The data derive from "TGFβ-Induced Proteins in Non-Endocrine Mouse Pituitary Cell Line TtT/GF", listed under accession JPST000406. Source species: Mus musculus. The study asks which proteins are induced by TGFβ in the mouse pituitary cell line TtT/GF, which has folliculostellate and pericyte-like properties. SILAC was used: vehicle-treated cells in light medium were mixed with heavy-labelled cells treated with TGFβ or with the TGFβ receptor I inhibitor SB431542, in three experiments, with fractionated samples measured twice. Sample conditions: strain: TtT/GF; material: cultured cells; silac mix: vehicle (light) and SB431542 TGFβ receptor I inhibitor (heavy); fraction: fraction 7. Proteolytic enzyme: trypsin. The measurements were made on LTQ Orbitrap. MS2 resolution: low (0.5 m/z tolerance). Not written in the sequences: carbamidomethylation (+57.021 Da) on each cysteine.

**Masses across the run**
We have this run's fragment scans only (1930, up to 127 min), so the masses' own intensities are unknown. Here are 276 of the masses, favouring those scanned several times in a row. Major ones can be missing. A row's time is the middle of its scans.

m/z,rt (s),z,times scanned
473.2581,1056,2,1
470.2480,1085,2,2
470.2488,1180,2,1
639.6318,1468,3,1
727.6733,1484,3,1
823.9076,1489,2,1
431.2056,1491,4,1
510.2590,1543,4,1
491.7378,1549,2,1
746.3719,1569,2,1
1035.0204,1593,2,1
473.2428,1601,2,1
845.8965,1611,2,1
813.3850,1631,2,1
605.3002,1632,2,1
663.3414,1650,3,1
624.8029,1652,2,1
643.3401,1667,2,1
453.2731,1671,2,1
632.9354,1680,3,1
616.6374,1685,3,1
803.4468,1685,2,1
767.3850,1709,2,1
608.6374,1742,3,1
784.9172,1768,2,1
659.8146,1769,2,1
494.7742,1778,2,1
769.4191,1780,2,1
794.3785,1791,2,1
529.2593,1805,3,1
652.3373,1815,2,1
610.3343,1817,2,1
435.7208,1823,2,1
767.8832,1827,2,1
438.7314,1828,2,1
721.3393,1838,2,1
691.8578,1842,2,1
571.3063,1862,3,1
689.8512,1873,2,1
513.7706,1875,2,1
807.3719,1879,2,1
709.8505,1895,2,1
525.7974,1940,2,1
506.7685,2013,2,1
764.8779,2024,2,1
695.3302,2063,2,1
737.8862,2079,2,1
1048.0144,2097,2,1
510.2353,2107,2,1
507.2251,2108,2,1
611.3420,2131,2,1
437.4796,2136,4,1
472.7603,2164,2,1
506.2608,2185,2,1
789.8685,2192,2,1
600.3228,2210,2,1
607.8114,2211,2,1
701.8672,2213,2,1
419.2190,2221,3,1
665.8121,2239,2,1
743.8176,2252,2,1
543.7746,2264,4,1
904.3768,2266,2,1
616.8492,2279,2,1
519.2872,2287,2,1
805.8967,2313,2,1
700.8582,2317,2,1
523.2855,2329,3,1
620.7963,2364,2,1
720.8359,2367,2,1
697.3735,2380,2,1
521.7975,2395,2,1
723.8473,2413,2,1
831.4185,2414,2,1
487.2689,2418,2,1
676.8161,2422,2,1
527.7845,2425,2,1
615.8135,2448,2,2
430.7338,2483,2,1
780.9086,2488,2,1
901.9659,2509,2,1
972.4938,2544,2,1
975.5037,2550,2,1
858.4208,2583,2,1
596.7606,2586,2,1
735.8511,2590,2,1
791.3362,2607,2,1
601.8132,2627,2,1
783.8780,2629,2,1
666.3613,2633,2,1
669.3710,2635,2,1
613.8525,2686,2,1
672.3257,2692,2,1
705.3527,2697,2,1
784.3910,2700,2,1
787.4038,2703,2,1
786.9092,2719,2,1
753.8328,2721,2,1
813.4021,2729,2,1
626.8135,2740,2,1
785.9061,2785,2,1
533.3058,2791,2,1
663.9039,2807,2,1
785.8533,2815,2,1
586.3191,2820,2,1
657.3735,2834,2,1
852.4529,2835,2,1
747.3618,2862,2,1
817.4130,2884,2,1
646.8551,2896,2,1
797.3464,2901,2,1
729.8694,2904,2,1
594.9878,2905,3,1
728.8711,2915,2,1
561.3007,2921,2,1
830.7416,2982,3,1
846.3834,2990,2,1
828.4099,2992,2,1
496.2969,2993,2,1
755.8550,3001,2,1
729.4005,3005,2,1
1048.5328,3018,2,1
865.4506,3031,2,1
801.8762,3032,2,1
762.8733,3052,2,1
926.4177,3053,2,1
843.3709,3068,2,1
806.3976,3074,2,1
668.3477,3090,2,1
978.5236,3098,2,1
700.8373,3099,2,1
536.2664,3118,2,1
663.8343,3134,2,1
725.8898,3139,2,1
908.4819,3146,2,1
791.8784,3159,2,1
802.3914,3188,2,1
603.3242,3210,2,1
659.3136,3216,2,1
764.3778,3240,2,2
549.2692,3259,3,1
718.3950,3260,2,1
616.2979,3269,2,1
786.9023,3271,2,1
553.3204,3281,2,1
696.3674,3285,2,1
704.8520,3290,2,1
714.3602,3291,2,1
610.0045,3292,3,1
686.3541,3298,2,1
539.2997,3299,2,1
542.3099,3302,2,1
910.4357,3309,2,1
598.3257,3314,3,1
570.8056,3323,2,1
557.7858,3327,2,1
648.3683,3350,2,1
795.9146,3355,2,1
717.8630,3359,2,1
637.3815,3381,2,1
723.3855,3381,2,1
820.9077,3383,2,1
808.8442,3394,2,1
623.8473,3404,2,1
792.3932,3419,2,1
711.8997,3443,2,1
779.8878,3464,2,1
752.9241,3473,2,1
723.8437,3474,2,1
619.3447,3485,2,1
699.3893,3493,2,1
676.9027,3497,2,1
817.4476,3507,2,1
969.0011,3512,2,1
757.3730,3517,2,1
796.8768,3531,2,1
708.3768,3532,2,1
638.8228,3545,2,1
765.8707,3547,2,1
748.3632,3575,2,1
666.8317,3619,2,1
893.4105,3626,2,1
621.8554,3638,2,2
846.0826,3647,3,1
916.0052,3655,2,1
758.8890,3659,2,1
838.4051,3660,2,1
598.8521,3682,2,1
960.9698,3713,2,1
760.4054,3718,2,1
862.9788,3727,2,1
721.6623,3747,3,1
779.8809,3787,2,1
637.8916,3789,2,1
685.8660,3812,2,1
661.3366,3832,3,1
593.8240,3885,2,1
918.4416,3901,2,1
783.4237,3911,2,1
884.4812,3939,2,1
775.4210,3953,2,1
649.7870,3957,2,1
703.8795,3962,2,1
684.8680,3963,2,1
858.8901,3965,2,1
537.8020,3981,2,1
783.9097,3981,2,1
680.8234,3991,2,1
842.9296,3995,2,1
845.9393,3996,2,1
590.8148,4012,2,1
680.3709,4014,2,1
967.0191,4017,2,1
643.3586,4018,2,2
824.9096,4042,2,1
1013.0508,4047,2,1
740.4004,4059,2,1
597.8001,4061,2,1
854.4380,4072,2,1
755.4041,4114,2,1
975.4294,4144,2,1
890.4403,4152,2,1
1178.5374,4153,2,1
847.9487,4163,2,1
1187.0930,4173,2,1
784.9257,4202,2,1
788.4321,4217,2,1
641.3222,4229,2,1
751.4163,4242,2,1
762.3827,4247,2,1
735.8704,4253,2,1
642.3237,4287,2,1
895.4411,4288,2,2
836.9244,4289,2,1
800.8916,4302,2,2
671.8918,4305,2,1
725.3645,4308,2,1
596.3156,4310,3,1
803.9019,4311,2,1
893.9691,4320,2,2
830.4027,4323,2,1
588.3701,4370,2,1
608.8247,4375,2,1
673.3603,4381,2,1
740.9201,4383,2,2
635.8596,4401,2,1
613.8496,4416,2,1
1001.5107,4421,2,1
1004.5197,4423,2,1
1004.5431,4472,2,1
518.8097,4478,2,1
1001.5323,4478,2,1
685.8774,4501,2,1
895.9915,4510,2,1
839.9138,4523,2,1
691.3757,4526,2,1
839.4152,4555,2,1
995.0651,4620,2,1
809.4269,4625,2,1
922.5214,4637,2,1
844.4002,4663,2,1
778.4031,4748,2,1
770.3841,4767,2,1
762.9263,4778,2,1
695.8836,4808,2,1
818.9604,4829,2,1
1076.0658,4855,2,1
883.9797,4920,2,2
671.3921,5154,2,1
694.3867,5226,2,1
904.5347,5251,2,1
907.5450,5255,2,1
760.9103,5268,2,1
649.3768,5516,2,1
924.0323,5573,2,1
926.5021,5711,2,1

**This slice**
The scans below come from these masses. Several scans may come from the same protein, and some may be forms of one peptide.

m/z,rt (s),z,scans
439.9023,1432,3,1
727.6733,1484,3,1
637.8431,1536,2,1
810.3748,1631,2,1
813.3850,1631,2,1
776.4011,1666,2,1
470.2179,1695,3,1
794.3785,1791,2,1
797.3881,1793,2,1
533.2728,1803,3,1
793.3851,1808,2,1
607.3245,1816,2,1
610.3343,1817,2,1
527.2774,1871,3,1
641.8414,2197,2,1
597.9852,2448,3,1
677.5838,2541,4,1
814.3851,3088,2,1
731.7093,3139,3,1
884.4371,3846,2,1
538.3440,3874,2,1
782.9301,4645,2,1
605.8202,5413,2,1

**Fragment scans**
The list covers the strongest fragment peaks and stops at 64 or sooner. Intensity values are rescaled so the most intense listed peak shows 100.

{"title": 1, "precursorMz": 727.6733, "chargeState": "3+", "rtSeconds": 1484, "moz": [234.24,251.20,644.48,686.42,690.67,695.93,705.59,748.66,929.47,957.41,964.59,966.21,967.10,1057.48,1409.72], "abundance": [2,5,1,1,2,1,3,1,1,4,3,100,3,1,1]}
Peaks accounted for: 686.42 -> y(5) | 929.47 -> y(7) +QD | 1057.48 -> y(8) +Q | 1409.72 -> y(12) | 705.59 -> y(12)(2+) | 966.21 -> y(17)(2+) | 251.20 -> b(2) +IH
Ranking:
- IHPEASHPAAIQQDSCEER[+6.0201] (probable)

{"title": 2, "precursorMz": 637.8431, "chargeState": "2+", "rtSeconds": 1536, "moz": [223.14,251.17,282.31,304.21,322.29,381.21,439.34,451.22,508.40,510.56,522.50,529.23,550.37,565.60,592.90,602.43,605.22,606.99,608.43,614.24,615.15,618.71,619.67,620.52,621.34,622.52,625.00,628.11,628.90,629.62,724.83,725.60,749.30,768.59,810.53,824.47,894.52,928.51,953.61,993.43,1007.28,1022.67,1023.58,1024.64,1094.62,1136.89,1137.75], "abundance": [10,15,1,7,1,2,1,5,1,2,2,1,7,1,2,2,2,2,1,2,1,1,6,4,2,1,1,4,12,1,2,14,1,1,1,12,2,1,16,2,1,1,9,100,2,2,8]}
Peaks accounted for: 725.60 -> y(6) | 824.47 -> y(7) +V | 953.61 -> y(8) +E | 1024.64 -> y(9) +A | 1137.75 -> y(10) +I | 251.17 -> b(2) +HI | 451.22 -> b(4) +AE | 550.37 -> b(5) +V | 894.52 -> b(8) +SQE | 993.43 -> b(9) +V | 1094.62 -> b(10) +T | 304.21 -> b(3)-H2O | 223.14 -> a(2) | 628.90 -> precursor-H2O(2+)
Ranking:
- HIAEVSQEVTR[+6.0201] (confident)

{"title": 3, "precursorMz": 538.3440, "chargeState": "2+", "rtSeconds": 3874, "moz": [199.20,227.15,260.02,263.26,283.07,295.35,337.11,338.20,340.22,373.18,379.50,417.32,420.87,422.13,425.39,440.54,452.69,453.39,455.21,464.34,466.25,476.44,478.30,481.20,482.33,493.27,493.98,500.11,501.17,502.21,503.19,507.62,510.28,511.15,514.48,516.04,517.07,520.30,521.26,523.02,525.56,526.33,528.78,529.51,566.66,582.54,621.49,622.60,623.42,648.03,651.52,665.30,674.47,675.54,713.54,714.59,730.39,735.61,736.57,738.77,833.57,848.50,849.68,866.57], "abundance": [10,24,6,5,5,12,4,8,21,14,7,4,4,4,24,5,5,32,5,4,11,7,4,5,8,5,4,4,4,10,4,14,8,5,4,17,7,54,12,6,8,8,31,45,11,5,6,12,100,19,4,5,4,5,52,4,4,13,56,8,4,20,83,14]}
Peaks accounted for: 338.20 -> y(4) | 623.42 -> y(7) +GLD | 736.57 -> y(8) +L | 849.68 -> y(9) +I | 227.15 -> b(2) +IL | 340.22 -> b(3) +I | 510.28 -> b(5) +LG | 738.77 -> b(7) +LD | 866.57 -> b(9) +GA | 263.26 -> y(3)-H2O | 848.50 -> b(9)-H2O | 199.20 -> a(2) | 425.39 -> a(4) or y(9)(2+) | 453.39 -> y(5) or b(4) | 529.51 -> precursor-H2O(2+)
Ranking:
- ILILGLDGAGK[+6.0201] (confident)

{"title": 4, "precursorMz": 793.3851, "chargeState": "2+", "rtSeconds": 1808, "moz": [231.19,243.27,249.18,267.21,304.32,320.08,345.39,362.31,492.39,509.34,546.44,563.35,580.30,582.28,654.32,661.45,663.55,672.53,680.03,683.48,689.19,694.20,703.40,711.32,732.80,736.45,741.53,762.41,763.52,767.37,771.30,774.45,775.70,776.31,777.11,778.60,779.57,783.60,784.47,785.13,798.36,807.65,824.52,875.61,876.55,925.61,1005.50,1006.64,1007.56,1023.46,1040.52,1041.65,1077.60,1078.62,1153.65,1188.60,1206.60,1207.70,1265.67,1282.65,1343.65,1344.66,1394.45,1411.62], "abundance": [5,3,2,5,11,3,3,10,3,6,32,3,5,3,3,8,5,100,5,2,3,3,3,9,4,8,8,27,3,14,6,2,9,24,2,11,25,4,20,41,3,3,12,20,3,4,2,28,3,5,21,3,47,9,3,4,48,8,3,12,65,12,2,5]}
Peaks accounted for: 304.32 -> y(2) +ER | 546.44 -> y(4) +LE | 661.45 -> y(5) +D | 762.41 -> y(6) +T | 875.61 -> y(7) +I | 1006.64 -> y(8) +M | 1077.60 -> y(9) +A | 1206.60 -> y(10) +E | 1343.65 -> y(11) +H | 672.53 -> y(11)(2+) | 736.45 -> y(12)(2+) +K | 243.27 -> b(2) +NK | 509.34 -> b(4) +HE | 580.30 -> b(5) +A | 711.32 -> b(6) +M | 824.52 -> b(7) +I | 925.61 -> b(8) +T | 1040.52 -> b(9) +D | 1153.65 -> b(10) +L | 1282.65 -> b(11) +E | 1411.62 -> b(12) +E | 1188.60 -> y(10)-H2O | 362.31 -> b(3)-H2O | 492.39 -> b(4)-NH3 | 563.35 -> b(5)-NH3 | 1023.46 -> b(9)-NH3 | 1265.67 -> b(11)-NH3 | 683.48 -> a(6) | 784.47 -> precursor-H2O(2+) | 763.52 -> y(6) M+1 | 876.55 -> y(7) M+1 | 1007.56 -> y(8) M+1 | 1041.65 -> b(9) M+1 | 1078.62 -> y(9) M+1 | 1207.70 -> y(10) M+1 | 1344.66 -> y(11) M+1
Ranking:
- NKHEAMITDLEER (confident)

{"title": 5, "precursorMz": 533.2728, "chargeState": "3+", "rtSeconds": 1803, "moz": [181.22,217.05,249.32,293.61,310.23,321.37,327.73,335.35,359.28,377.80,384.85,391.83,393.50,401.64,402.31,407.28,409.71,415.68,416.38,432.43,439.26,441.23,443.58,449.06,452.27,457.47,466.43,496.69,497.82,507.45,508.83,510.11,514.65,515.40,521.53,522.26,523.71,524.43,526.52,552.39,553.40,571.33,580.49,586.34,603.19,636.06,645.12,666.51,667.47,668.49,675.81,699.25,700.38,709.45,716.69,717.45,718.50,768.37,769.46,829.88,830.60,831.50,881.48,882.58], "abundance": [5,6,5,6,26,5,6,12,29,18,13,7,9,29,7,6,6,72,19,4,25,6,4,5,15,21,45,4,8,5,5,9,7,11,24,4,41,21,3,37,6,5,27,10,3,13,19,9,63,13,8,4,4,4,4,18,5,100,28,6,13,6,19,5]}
Peaks accounted for: 181.22 -> y(1) +R[+6.0201] | 310.23 -> y(2) +E | 439.26 -> y(3) +E | 552.39 -> y(4) +L | 667.47 -> y(5) +D | 768.37 -> y(6) +T | 384.85 -> y(6)(2+) | 881.48 -> y(7) +I | 441.23 -> y(7)(2+) | 249.32 -> b(2) +NK[+6.0201] | 586.34 -> b(5) +HEA | 717.45 -> b(6) +M | 359.28 -> b(6)(2+) | 830.60 -> b(7) +I | 415.68 -> b(7)(2+) | 466.43 -> b(8)(2+) +T | 523.71 -> b(9)(2+) +D | 580.49 -> b(10)(2+) +L | 645.12 -> b(11)(2+) +E | 709.45 -> b(12)(2+) +E | 666.51 -> y(11)-H2O(2+) | 457.47 -> b(8)-H2O(2+) | 636.06 -> b(11)-H2O(2+) | 553.40 -> y(4) M+1 | 668.49 -> y(5) M+1 | 718.50 -> b(6) M+1 | 769.46 -> y(6) M+1 | 831.50 -> b(7) M+1 | 882.58 -> y(7) M+1
Ranking:
- NK[+6.0201]HEAMITDLEER[+6.0201] (confident)

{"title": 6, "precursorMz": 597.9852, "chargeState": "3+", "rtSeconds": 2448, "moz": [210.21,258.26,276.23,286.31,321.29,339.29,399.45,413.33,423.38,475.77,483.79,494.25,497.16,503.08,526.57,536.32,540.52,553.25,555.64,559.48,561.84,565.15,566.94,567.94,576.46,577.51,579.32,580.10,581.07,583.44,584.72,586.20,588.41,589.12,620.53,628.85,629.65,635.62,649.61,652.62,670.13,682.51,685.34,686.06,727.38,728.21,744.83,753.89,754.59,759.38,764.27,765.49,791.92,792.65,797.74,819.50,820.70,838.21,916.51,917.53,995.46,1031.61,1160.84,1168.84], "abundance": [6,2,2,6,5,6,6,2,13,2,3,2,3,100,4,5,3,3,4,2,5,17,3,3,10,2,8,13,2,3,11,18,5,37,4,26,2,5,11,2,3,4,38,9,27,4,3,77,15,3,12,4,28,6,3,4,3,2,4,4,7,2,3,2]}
Peaks accounted for: 210.21 -> y(2) +GK[+6.0201] | 339.29 -> y(3) +E | 553.25 -> y(5) +VD | 682.51 -> y(6) +E | 995.46 -> y(9) +PTD | 579.32 -> y(10)(2+) +R[+6.0201] | 628.85 -> y(11)(2+) +V | 685.34 -> y(12)(2+) +L | 753.89 -> y(13)(2+) +H | 503.08 -> y(13)(3+) | 565.15 -> y(14)(3+) +W | 286.31 -> b(2) +VW | 423.38 -> b(3) +H | 727.38 -> b(12)(2+) | 791.92 -> b(13)(2+) +E | 321.29 -> y(3)-H2O | 258.26 -> a(2)
Ranking:
- VWHLVR[+6.0201]PTDEVDEGK[+6.0201] (confident)

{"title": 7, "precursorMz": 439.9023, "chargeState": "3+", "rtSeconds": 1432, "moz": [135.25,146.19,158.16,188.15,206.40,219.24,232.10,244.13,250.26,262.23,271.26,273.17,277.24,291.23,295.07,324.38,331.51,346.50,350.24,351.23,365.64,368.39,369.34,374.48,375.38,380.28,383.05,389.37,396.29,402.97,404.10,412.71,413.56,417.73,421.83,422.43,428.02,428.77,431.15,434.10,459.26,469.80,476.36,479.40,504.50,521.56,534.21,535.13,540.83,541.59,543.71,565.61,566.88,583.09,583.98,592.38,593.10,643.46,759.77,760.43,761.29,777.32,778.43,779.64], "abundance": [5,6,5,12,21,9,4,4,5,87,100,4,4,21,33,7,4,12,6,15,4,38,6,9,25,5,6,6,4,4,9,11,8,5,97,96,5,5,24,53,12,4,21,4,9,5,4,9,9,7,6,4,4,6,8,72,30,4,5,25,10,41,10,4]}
Peaks accounted for: 250.26 -> y(2) +PK[+6.0201] | 271.26 -> y(4)(2+) +ER[+6.0201] | 421.83 -> y(6)(2+) +WD | 479.40 -> y(7)(2+) +D | 592.38 -> y(9)(2+) +PE | 476.36 -> b(4) | 777.32 -> b(6) +WD | 135.25 -> y(1)-H2O | 459.26 -> b(4)-NH3 | 535.13 -> b(8)(2+) or y(8)-H2O(2+) | 434.10 -> precursor-H2O(3+) | 778.43 -> b(6) M+1
Ranking:
- K[+6.0201]PEDWDER[+6.0201]PK[+6.0201] (confident)

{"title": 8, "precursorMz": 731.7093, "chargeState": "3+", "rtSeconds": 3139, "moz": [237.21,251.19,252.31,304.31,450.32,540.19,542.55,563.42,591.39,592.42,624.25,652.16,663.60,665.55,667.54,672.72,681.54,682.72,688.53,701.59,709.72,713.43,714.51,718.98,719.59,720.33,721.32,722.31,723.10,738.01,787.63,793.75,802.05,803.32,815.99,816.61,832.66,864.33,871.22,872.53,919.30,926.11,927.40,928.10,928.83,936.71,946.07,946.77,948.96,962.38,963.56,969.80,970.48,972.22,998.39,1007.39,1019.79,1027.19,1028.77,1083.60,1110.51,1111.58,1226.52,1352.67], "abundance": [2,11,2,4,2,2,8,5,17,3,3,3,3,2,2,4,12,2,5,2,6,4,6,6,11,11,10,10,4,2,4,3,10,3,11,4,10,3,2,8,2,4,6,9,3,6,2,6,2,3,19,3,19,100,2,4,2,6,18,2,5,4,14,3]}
Peaks accounted for: 591.39 -> y(5) | 719.59 -> y(6) +Q | 832.66 -> y(7) +I | 946.77 -> y(8) +N | 1083.60 -> y(9) +H | 542.55 -> y(9)(2+) | 665.55 -> y(11)(2+) +MD | 787.63 -> y(13)(2+) +DE | 815.99 -> y(14)(2+) +G | 872.53 -> y(15)(2+) +I | 936.71 -> y(16)(2+) +Q | 972.22 -> y(17)(2+) +A | 1028.77 -> y(18)(2+) +L | 251.19 -> b(2) +HL | 450.32 -> b(4) +AQ | 563.42 -> b(5) +I | 1110.51 -> b(10) | 624.25 -> b(11)(2+) +H | 681.54 -> b(12)(2+) +N | 738.01 -> b(13)(2+) +I | 802.05 -> b(14)(2+) +Q | 304.31 -> b(3)-H2O | 592.42 -> y(5) M+1 | 1111.58 -> b(10) M+1
Ranking:
- HLAQIGDEMDHNIQPTLVR[+6.0201] (confident)

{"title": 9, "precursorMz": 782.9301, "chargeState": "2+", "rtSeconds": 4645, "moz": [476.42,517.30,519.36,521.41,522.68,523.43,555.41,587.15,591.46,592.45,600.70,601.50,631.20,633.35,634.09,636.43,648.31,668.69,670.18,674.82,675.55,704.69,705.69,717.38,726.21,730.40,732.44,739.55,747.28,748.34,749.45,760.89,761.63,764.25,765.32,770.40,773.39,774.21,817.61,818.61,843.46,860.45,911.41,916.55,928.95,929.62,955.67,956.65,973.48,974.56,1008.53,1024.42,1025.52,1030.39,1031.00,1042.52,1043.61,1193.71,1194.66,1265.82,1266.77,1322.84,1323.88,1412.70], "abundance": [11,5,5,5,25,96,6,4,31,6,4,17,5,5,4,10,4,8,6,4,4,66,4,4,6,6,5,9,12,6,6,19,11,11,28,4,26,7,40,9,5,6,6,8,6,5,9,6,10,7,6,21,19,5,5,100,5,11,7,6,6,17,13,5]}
Peaks accounted for: 476.42 -> y(4) | 591.46 -> y(5) +D | 704.69 -> y(6) +L | 817.61 -> y(7) +L | 916.55 -> y(8) +V | 1193.71 -> y(10) +YN | 1322.84 -> y(11) +E | 726.21 -> y(12)(2+) +Q | 648.31 -> b(5) | 747.28 -> b(6) +V | 860.45 -> b(7) +L | 973.48 -> b(8) +L | 517.30 -> b(4)-NH3 | 730.40 -> b(6)-NH3 | 843.46 -> b(7)-NH3 | 955.67 -> b(8)-H2O | 773.39 -> precursor-H2O(2+) | 592.45 -> y(5) M+1 | 705.69 -> y(6) M+1 | 748.34 -> b(6) M+1 | 818.61 -> y(7) M+1 | 974.56 -> b(8) M+1 | 1194.66 -> y(10) M+1 | 1323.88 -> y(11) M+1
Ranking:
- IQEYNVLLDTLSR isolated at M+1 (probable)

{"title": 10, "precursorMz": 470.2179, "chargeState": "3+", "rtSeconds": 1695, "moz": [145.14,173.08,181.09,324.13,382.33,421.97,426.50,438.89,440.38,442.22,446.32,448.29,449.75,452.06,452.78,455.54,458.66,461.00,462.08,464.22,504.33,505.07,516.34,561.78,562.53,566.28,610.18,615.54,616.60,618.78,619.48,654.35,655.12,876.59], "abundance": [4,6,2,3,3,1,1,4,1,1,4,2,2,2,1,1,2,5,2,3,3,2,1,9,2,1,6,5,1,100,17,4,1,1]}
Peaks accounted for: 181.09 -> y(1) +R[+6.0201] | 382.33 -> y(6)(2+) | 438.89 -> y(7)(2+) +I | 504.33 -> y(8)(2+) +M | 561.78 -> y(9)(2+) +D | 618.78 -> y(10)(2+) +N | 654.35 -> y(11)(2+) +A | 173.08 -> b(2) +TA | 145.14 -> a(2) | 464.22 -> precursor-H2O(3+)
Ranking:
- TANDMIHAENMR[+6.0201] (confident)

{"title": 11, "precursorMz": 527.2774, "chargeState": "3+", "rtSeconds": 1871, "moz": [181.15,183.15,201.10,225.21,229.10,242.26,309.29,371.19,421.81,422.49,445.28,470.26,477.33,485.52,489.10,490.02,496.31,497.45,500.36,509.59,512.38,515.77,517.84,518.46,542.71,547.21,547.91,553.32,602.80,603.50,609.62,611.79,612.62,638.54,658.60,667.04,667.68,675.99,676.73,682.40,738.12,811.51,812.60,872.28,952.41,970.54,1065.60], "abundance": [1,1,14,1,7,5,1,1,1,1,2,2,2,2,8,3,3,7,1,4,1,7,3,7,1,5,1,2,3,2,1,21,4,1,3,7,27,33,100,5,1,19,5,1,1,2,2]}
Peaks accounted for: 497.45 -> y(4) | 547.21 -> y(9)(2+) | 611.79 -> y(10)(2+) +E | 676.73 -> y(11)(2+) +E | 489.10 -> y(12)(3+) +L | 229.10 -> b(2) +DL | 970.54 -> b(8) | 602.80 -> y(10)-H2O(2+) | 201.10 -> a(2) | 667.68 -> y(11)-H2O(2+) or y(11)-NH3(2+)
Ranking:
- DLEEDHACIPIK[+6.0201]K[+6.0201] (confident)

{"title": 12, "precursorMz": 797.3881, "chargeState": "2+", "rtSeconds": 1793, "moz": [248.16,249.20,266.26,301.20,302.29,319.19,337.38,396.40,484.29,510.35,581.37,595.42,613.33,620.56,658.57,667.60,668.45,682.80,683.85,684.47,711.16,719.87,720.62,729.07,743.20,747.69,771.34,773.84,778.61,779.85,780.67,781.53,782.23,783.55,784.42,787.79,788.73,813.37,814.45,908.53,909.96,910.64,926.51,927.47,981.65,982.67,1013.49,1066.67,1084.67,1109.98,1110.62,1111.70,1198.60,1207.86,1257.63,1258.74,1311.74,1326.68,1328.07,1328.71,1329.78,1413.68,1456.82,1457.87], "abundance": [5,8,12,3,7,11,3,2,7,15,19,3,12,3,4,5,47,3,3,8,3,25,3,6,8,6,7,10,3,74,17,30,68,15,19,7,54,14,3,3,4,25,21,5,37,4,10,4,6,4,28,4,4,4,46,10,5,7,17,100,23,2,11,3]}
Peaks accounted for: 396.40 -> y(3) +QSR[+6.0201] | 510.35 -> y(4) +N | 581.37 -> y(5) +A | 668.45 -> y(6) +S | 781.53 -> y(7) +L | 910.64 -> y(8) +E | 981.65 -> y(9) +A | 1110.62 -> y(10) +E | 1257.63 -> y(11) +F | 1328.71 -> y(12) +A | 1456.82 -> y(13) +Q | 729.07 -> y(13)(2+) | 266.26 -> b(2) +HQ | 337.38 -> b(3) +A | 484.29 -> b(4) +F | 613.33 -> b(5) +E | 684.47 -> b(6) +A | 813.37 -> b(7) +E | 926.51 -> b(8) +L | 1013.49 -> b(9) +S | 1084.67 -> b(10) +A | 1198.60 -> b(11) +N | 1326.68 -> b(12) +Q | 1413.68 -> b(13) +S | 1311.74 -> y(12)-NH3 | 248.16 -> b(2)-H2O | 249.20 -> b(2)-NH3 | 319.19 -> b(3)-H2O | 595.42 -> b(5)-H2O | 908.53 -> b(8)-H2O | 1066.67 -> b(10)-H2O | 788.73 -> precursor-H2O(2+) | 814.45 -> b(7) M+1 | 927.47 -> b(8) M+1 | 982.67 -> y(9) M+1 | 1111.70 -> y(10) M+1 | 1258.74 -> y(11) M+1 | 1329.78 -> y(12) M+1 | 1457.87 -> y(13) M+1
Ranking:
- HQAFEAELSANQSR[+6.0201] (confident)

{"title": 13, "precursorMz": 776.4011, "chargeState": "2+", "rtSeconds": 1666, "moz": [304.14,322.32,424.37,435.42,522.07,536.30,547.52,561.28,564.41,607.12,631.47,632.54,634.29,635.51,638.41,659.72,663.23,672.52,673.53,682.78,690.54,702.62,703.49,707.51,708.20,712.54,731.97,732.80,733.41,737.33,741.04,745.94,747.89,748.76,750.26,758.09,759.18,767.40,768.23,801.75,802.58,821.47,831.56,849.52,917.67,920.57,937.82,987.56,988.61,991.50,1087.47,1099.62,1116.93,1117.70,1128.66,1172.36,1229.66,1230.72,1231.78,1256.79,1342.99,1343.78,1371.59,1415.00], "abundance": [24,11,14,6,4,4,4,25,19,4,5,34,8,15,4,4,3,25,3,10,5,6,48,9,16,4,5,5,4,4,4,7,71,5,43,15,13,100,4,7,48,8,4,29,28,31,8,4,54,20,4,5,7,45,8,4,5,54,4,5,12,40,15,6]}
Peaks accounted for: 424.37 -> y(3) +QDR[+6.0201] | 561.28 -> y(4) +H | 632.54 -> y(5) +A | 703.49 -> y(6) +A | 802.58 -> y(7) +V | 917.67 -> y(8) +D | 988.61 -> y(9) +A | 1117.70 -> y(10) +E | 1230.72 -> y(11) +L | 1343.78 -> y(12) +L | 672.52 -> y(12)(2+) | 1415.00 -> y(13) +A | 708.20 -> y(13)(2+) | 322.32 -> b(3) +HAL | 435.42 -> b(4) +L | 564.41 -> b(5) +E | 635.51 -> b(6) +A | 750.26 -> b(7) +D | 849.52 -> b(8) +V | 920.57 -> b(9) +A | 991.50 -> b(10) +A | 1128.66 -> b(11) +H | 1256.79 -> b(12) +Q | 1371.59 -> b(13) +D | 1099.62 -> y(10)-H2O | 304.14 -> b(3)-H2O | 831.56 -> b(8)-H2O | 536.30 -> a(5) | 821.47 -> a(8) | 767.40 -> precursor-H2O(2+) | 1231.78 -> y(11) M+1
Ranking:
- HALLEADVAAHQDR[+6.0201] (confident)

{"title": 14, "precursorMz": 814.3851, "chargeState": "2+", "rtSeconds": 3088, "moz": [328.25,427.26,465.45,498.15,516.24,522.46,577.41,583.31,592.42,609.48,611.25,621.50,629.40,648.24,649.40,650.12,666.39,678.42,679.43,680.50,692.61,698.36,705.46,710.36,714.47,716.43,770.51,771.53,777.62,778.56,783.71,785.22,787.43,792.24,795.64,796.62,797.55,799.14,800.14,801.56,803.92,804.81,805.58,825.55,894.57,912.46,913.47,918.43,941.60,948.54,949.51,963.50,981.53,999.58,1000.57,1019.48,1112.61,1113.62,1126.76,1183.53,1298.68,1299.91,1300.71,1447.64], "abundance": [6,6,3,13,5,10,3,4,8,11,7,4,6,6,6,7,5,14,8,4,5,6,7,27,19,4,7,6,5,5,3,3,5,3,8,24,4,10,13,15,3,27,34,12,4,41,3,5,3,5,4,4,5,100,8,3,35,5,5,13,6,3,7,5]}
Peaks accounted for: 328.25 -> y(2) +FR[+6.0201] | 465.45 -> y(3) +H | 522.46 -> y(4) +G | 609.48 -> y(5) +S | 710.36 -> y(6) +T | 825.55 -> y(7) +D | 912.46 -> y(8) +S | 999.58 -> y(9) +S | 1112.61 -> y(10) +L | 1183.53 -> y(11) +A | 1298.68 -> y(12) +D | 650.12 -> y(12)(2+) | 714.47 -> y(13)(2+) +E | 516.24 -> b(5) | 629.40 -> b(6) +L | 716.43 -> b(7) +S | 918.43 -> b(9) +SD | 1019.48 -> b(10) +T | 1300.71 -> b(13) +SGH | 1447.64 -> b(14) +F | 894.57 -> y(8)-H2O | 981.53 -> y(9)-H2O | 427.26 -> b(4)-H2O | 498.15 -> b(5)-H2O | 611.25 -> b(6)-H2O | 698.36 -> b(7)-H2O | 592.42 -> y(5)-NH3 or y(11)(2+) | 805.58 -> precursor-H2O(2+) | 913.47 -> y(8) M+1 | 1000.57 -> y(9) M+1 | 1113.62 -> y(10) M+1
Ranking:
- SLEDALSSDTSGHFR[+6.0201] (confident)

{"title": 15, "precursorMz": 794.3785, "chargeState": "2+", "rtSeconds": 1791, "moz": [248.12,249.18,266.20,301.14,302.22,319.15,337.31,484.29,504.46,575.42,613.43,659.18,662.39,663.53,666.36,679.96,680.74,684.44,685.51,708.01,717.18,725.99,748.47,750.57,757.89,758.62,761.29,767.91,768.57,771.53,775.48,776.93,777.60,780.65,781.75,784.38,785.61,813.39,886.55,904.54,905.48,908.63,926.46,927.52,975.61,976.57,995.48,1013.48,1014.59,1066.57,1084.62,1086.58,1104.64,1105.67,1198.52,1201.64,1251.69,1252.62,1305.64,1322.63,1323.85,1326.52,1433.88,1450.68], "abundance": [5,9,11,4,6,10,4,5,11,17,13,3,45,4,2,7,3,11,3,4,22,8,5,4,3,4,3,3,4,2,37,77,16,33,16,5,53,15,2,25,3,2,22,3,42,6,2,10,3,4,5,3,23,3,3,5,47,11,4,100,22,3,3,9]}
Compared with scan 12, the neutral mass is about 6.02 Da lighter. Recurring here: scan 12's b(4), b(5), b(6), b(7), b(8), b(9), b(10) and b(11). Moved by the same mass: scan 12's y(4) to 504.46, y(5) to 575.42, y(6) to 662.39, y(7) to 775.48, y(8) to 904.54.
Peaks accounted for: 504.46 -> y(4) | 575.42 -> y(5) +A | 662.39 -> y(6) +S | 775.48 -> y(7) +L | 904.54 -> y(8) +E | 975.61 -> y(9) +A | 1104.64 -> y(10) +E | 1251.69 -> y(11) +F | 1322.63 -> y(12) +A | 1450.68 -> y(13) +Q | 725.99 -> y(13)(2+) | 266.20 -> b(2) +HQ | 337.31 -> b(3) +A | 484.29 -> b(4) +F | 613.43 -> b(5) +E | 684.44 -> b(6) +A | 813.39 -> b(7) +E | 926.46 -> b(8) +L | 1013.48 -> b(9) +S | 1084.62 -> b(10) +A | 1198.52 -> b(11) +N | 886.55 -> y(8)-H2O | 1086.58 -> y(10)-H2O | 1305.64 -> y(12)-NH3 | 717.18 -> y(13)-H2O(2+) | 248.12 -> b(2)-H2O | 249.18 -> b(2)-NH3 | 319.15 -> b(3)-H2O | 666.36 -> b(6)-H2O | 908.63 -> b(8)-H2O | 995.48 -> b(9)-H2O | 1066.57 -> b(10)-H2O | 785.61 -> precursor-H2O(2+) | 663.53 -> y(6) M+1 | 685.51 -> b(6) M+1 | 905.48 -> y(8) M+1 | 927.52 -> b(8) M+1 | 976.57 -> y(9) M+1 | 1014.59 -> b(9) M+1 | 1105.67 -> y(10) M+1 | 1252.62 -> y(11) M+1
Ranking:
- HQAFEAELSANQSR (confident)

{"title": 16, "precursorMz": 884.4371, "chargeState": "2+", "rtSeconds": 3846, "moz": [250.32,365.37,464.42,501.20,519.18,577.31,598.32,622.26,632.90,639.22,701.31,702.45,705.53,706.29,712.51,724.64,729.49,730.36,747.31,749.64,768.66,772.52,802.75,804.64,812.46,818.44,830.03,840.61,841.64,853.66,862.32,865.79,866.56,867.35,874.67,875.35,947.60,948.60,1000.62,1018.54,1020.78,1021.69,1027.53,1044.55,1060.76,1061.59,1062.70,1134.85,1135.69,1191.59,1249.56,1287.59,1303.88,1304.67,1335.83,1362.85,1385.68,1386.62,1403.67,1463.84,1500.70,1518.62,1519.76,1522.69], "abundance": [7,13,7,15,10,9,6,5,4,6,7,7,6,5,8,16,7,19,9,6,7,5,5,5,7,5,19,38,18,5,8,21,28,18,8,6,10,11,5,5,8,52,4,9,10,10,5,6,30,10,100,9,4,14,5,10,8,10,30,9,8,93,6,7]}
Peaks accounted for: 250.32 -> y(2) +PK[+6.0201] | 365.37 -> y(3) +D | 464.42 -> y(4) +V | 577.31 -> y(5) +I | 724.64 -> y(6) +F | 853.66 -> y(7) +E | 1021.69 -> y(9) +PA | 1135.69 -> y(10) +N | 1249.56 -> y(11) +N | 1362.85 -> y(12) +I | 1463.84 -> y(13) +T | 812.46 -> y(14)(2+) +C | 519.18 -> b(5) | 747.31 -> b(7) +NN | 1044.55 -> b(10) +PAE | 1191.59 -> b(11) +F | 1304.67 -> b(12) +I | 1403.67 -> b(13) +V | 1518.62 -> b(14) +D | 501.20 -> b(5)-H2O | 729.49 -> b(7)-H2O | 730.36 -> b(7)-NH3 | 1027.53 -> b(10)-NH3 | 1287.59 -> b(12)-NH3 | 1385.68 -> b(13)-H2O | 1386.62 -> b(13)-NH3 | 1500.70 -> b(14)-H2O | 1519.76 -> b(14) M+1
Ranking:
- SGCTINNPAEFIVDPK[+6.0201] (confident)

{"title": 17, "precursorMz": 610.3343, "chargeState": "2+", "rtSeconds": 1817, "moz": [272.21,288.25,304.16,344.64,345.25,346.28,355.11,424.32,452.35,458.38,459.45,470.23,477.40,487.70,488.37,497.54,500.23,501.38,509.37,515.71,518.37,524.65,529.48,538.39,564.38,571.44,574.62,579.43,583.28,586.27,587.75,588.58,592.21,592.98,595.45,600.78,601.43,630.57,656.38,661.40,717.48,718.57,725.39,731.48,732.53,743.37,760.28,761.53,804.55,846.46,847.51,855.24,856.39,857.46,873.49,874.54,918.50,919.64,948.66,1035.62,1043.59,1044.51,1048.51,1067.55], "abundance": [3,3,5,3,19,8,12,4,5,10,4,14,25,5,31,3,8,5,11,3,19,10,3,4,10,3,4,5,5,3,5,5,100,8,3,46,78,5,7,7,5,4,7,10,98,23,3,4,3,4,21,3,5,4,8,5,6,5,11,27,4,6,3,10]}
Peaks accounted for: 477.40 -> y(4) | 564.38 -> y(5) +S | 732.53 -> y(7) +PA | 847.51 -> y(8) +D | 424.32 -> y(8)(2+) | 948.66 -> y(9) +T | 1035.62 -> y(10) +S | 518.37 -> y(10)(2+) | 272.21 -> b(3) +ALS | 488.37 -> b(5) +TD | 656.38 -> b(7) +PA | 743.37 -> b(8) +S | 1067.55 -> b(11) +PNL | 509.37 -> y(10)-H2O(2+) | 470.23 -> b(5)-H2O | 725.39 -> b(8)-H2O | 345.25 -> a(4) | 601.43 -> precursor-H2O(2+)
Ranking:
- ALSTDPASPNLK[+6.0201] (confident)

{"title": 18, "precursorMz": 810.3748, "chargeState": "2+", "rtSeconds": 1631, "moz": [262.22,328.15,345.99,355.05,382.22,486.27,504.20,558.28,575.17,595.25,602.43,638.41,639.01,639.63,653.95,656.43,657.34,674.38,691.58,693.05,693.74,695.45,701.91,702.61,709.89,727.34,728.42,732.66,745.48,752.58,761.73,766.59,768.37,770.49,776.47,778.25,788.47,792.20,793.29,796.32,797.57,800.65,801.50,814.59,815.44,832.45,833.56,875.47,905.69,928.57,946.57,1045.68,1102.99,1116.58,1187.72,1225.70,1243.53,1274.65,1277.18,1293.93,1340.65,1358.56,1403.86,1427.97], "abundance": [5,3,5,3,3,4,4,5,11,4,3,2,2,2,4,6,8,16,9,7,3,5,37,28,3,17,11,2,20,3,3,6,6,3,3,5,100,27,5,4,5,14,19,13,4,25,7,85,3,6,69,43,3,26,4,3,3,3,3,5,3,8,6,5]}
Peaks accounted for: 262.22 -> y(2) +SR | 691.58 -> y(7) | 788.47 -> y(8) +P | 875.47 -> y(9) +S | 946.57 -> y(10) +A | 1045.68 -> y(11) +V | 1116.58 -> y(12) +A | 1187.72 -> y(13) +A | 1274.65 -> y(14) +S | 701.91 -> y(15)(2+) +Q | 504.20 -> b(5) | 575.17 -> b(6) +A | 674.38 -> b(7) +V | 745.48 -> b(8) +A | 832.45 -> b(9) +S | 1243.53 -> b(14) | 1358.56 -> b(15) +D | 770.49 -> y(8)-H2O | 928.57 -> y(10)-H2O | 328.15 -> b(3)-H2O | 486.27 -> b(5)-H2O | 558.28 -> b(6)-NH3 | 656.43 -> b(7)-H2O | 657.34 -> b(7)-NH3 | 727.34 -> b(8)-H2O | 814.59 -> b(9)-H2O | 1225.70 -> b(14)-H2O | 1340.65 -> b(15)-H2O | 801.50 -> precursor-H2O(2+) | 833.56 -> b(9) M+1
Ranking:
- CGQSAAVASPGGSIDSR (confident)

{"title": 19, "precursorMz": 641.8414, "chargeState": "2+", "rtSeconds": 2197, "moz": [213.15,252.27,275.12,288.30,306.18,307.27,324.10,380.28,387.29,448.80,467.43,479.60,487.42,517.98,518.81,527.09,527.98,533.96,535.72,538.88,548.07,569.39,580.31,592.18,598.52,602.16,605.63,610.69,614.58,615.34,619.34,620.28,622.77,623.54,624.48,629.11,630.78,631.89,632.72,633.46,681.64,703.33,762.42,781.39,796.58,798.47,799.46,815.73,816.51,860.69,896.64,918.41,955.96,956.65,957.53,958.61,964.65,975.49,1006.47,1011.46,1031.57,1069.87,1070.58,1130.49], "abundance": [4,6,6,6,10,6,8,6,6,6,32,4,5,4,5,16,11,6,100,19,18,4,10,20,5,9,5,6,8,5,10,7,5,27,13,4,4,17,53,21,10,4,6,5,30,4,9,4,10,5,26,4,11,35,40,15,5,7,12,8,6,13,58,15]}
Peaks accounted for: 252.27 -> y(2) +VK[+6.0201] | 380.28 -> y(3) +Q | 467.43 -> y(4) +S | 580.31 -> y(5) +I | 681.64 -> y(6) +T | 796.58 -> y(7) +D | 956.65 -> y(8) +C | 1070.58 -> y(9) +N | 535.72 -> y(9)(2+) | 213.15 -> b(2) +VL | 487.42 -> b(4) +NC | 602.16 -> b(5) +D | 703.33 -> b(6) +T | 816.51 -> b(7) +I | 1031.57 -> b(9) +SQ | 1130.49 -> b(10) +V | 527.09 -> y(9)-H2O(2+) | 798.47 -> b(7)-H2O | 799.46 -> b(7)-NH3 | 632.72 -> precursor-H2O(2+)
Ranking:
- VLNCDTISQVK[+6.0201] (confident)

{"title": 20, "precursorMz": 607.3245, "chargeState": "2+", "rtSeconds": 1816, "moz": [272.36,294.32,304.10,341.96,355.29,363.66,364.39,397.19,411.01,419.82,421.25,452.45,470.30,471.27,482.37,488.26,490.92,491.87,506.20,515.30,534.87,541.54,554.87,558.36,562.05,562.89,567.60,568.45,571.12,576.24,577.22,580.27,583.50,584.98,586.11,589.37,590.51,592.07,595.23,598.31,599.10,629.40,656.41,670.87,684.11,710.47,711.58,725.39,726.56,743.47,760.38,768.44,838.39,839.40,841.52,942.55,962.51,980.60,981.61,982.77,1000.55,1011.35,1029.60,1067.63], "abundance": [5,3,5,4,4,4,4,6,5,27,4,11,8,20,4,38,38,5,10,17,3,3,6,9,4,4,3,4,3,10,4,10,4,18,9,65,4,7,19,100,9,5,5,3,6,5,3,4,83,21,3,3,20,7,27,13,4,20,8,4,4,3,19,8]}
Relative to scan 17, the neutral mass is about 6.02 Da lighter. Recurring here: that scan's b(3), b(5), b(7), b(8) and b(11). Shifted by that mass, divided by the ion's charge: scan 17's y(4) to 471.27, y(5) to 558.36, y(7) to 726.56, y(8) to 841.52, y(8)(2+) to 421.25.
Peaks accounted for: 471.27 -> y(4) | 558.36 -> y(5) +S | 629.40 -> y(6) +A | 726.56 -> y(7) +P | 841.52 -> y(8) +D | 421.25 -> y(8)(2+) | 942.55 -> y(9) +T | 1029.60 -> y(10) +S | 515.30 -> y(10)(2+) | 272.36 -> b(3) +ALS | 488.26 -> b(5) +TD | 656.41 -> b(7) +PA | 743.47 -> b(8) +S | 1067.63 -> b(11) +PNL | 355.29 -> b(4)-H2O | 470.30 -> b(5)-H2O | 725.39 -> b(8)-H2O | 598.31 -> precursor-H2O(2+)
Ranking:
- ALSTDPASPNLK (confident)

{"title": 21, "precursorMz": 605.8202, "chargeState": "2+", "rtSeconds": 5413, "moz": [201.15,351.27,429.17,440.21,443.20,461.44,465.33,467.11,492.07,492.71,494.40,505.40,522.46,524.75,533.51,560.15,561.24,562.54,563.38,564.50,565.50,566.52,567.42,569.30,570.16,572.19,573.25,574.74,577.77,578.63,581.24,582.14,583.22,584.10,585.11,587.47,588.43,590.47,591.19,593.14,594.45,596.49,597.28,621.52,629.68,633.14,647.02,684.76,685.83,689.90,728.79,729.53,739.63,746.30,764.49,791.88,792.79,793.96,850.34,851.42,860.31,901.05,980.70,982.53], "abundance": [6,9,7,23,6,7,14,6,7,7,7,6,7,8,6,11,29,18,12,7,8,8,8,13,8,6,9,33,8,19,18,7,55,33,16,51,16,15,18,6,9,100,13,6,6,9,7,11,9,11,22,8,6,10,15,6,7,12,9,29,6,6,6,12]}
Peaks accounted for: 351.27 -> y(3) +GIR[+6.0201] | 465.33 -> y(4) +N | 764.49 -> y(6) +WI | 851.42 -> y(7) +S | 982.53 -> y(8) +M | 746.30 -> b(6) | 860.31 -> b(7) +N | 429.17 -> b(4)-H2O | 201.15 -> a(2) | 596.49 -> precursor-H2O(2+)
Ranking:
- DLMSWINGIR[+6.0201] (confident)

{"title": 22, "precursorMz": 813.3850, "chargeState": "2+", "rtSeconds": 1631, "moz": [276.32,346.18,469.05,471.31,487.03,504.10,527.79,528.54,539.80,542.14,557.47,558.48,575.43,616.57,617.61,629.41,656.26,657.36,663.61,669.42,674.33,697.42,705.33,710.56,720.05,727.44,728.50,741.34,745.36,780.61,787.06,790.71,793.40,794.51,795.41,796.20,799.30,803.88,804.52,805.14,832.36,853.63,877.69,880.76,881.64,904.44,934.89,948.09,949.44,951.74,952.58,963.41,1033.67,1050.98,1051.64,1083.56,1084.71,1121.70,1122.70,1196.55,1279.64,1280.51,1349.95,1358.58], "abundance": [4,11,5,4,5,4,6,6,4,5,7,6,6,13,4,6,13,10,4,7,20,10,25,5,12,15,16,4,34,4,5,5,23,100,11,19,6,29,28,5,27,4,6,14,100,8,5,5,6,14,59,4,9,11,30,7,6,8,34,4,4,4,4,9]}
Against scan 18, this peptide measures about 6.02 Da heavier. Shared peaks include that scan's b(6), b(7), b(8), b(9) and b(15). Moved by the same mass: that scan's y(7) to 697.42, y(8) to 794.51, y(9) to 881.64, y(10) to 952.58, y(11) to 1051.64.
Peaks accounted for: 697.42 -> y(7) | 794.51 -> y(8) +P | 881.64 -> y(9) +S | 952.58 -> y(10) +A | 1051.64 -> y(11) +V | 1122.70 -> y(12) +A | 346.18 -> b(3) +CGQ | 575.43 -> b(6) +SAA | 674.33 -> b(7) +V | 745.36 -> b(8) +A | 832.36 -> b(9) +S | 1358.58 -> b(15) | 1033.67 -> y(11)-H2O | 656.26 -> b(7)-H2O | 727.44 -> b(8)-H2O | 804.52 -> precursor-H2O(2+) | 795.41 -> y(8) M+1
Ranking:
- CGQSAAVASPGGSIDSR[+6.0201] (confident)

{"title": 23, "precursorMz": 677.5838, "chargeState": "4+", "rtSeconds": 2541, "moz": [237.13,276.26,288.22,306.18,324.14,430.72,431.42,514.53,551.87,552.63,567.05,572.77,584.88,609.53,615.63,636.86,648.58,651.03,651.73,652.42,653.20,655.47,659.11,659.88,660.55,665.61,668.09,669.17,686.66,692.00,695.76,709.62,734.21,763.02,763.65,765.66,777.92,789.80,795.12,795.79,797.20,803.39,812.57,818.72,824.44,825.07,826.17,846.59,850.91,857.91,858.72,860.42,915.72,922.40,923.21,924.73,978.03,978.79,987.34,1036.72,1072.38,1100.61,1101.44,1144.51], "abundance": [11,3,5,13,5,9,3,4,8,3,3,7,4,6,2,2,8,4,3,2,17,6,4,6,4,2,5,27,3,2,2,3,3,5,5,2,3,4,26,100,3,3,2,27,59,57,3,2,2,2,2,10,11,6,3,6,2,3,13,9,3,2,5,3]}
Peaks accounted for: 648.58 -> y(5) | 860.42 -> y(7) +PD | 430.72 -> y(7)(2+) | 777.92 -> y(13)(2+) | 857.91 -> y(14)(2+) +C | 922.40 -> y(15)(2+) +E | 987.34 -> y(16)(2+) +E | 1036.72 -> y(17)(2+) +V | 1100.61 -> y(19)(2+) +GA | 795.79 -> y(21)(3+) +PS | 824.44 -> y(22)(3+) +S | 237.13 -> b(2) +VH | 324.14 -> b(3) +S | 803.39 -> b(15)(2+) | 306.18 -> b(3)-H2O | 915.72 -> b(17)-H2O(2+) | 818.72 -> y(22)-H2O(3+) or y(22)-NH3(3+)
Ranking:
- VHSPSGAVEECHVSELEPDK[+6.0201]YAVR[+6.0201] (confident)

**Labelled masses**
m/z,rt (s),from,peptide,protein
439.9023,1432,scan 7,K[+6.0201]PEDWDER[+6.0201]PK[+6.0201],Canx
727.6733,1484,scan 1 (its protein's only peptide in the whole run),IHPEASHPAAIQQDSCEER[+6.0201],Niban1 (rests on one peptide)
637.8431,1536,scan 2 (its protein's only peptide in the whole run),HIAEVSQEVTR[+6.0201],Stxbp1 (rests on one peptide)
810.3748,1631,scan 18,CGQSAAVASPGGSIDSR,Flna
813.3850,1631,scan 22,CGQSAAVASPGGSIDSR[+6.0201],Flna
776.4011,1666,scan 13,HALLEADVAAHQDR[+6.0201],Sptan1
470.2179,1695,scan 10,TANDMIHAENMR[+6.0201],Msn
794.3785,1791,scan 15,HQAFEAELSANQSR,Sptan1
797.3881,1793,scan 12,HQAFEAELSANQSR[+6.0201],Sptan1
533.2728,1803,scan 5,NK[+6.0201]HEAMITDLEER[+6.0201],Myh9
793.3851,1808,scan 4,NKHEAMITDLEER,Myh9
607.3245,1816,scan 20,ALSTDPASPNLK,Tln1
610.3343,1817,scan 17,ALSTDPASPNLK[+6.0201],Tln1
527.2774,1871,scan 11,DLEEDHACIPIK[+6.0201]K[+6.0201],Eef2
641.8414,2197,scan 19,VLNCDTISQVK[+6.0201],Plxnb2
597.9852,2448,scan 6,VWHLVR[+6.0201]PTDEVDEGK[+6.0201],Plxnb2
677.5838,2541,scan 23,VHSPSGAVEECHVSELEPDK[+6.0201]YAVR[+6.0201],Flnb
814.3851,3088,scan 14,SLEDALSSDTSGHFR[+6.0201],Anxa6
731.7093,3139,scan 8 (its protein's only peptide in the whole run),HLAQIGDEMDHNIQPTLVR[+6.0201],Bid (rests on one peptide)
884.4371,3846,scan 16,SGCTINNPAEFIVDPK[+6.0201],Flnb
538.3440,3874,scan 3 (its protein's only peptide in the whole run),ILILGLDGAGK[+6.0201],Arl1 (rests on one peptide)
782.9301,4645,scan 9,IQEYNVLLDTLSR isolated at M+1,-
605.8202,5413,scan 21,DLMSWINGIR[+6.0201],Sptan1

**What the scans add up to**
- Scans 6 and 19: 2 peptides of Plexin-B2 (Plxnb2, B2RXS4). These scans cover residues 1485-1495 and 1592-1606 of its 1842 residues.
- Scans 12, 13, 15 and 21: 3 peptides of Spectrin alpha chain, non-erythrocytic 1 (Sptan1, P16546). These scans cover residues 614-627, 720-733 and 1350-1359 of its 2472 residues.
- Scans 16 and 23: 2 peptides of Filamin-B (Flnb, Q80X90). These scans cover residues 658-673 and 2323-2346 of its 2602 residues.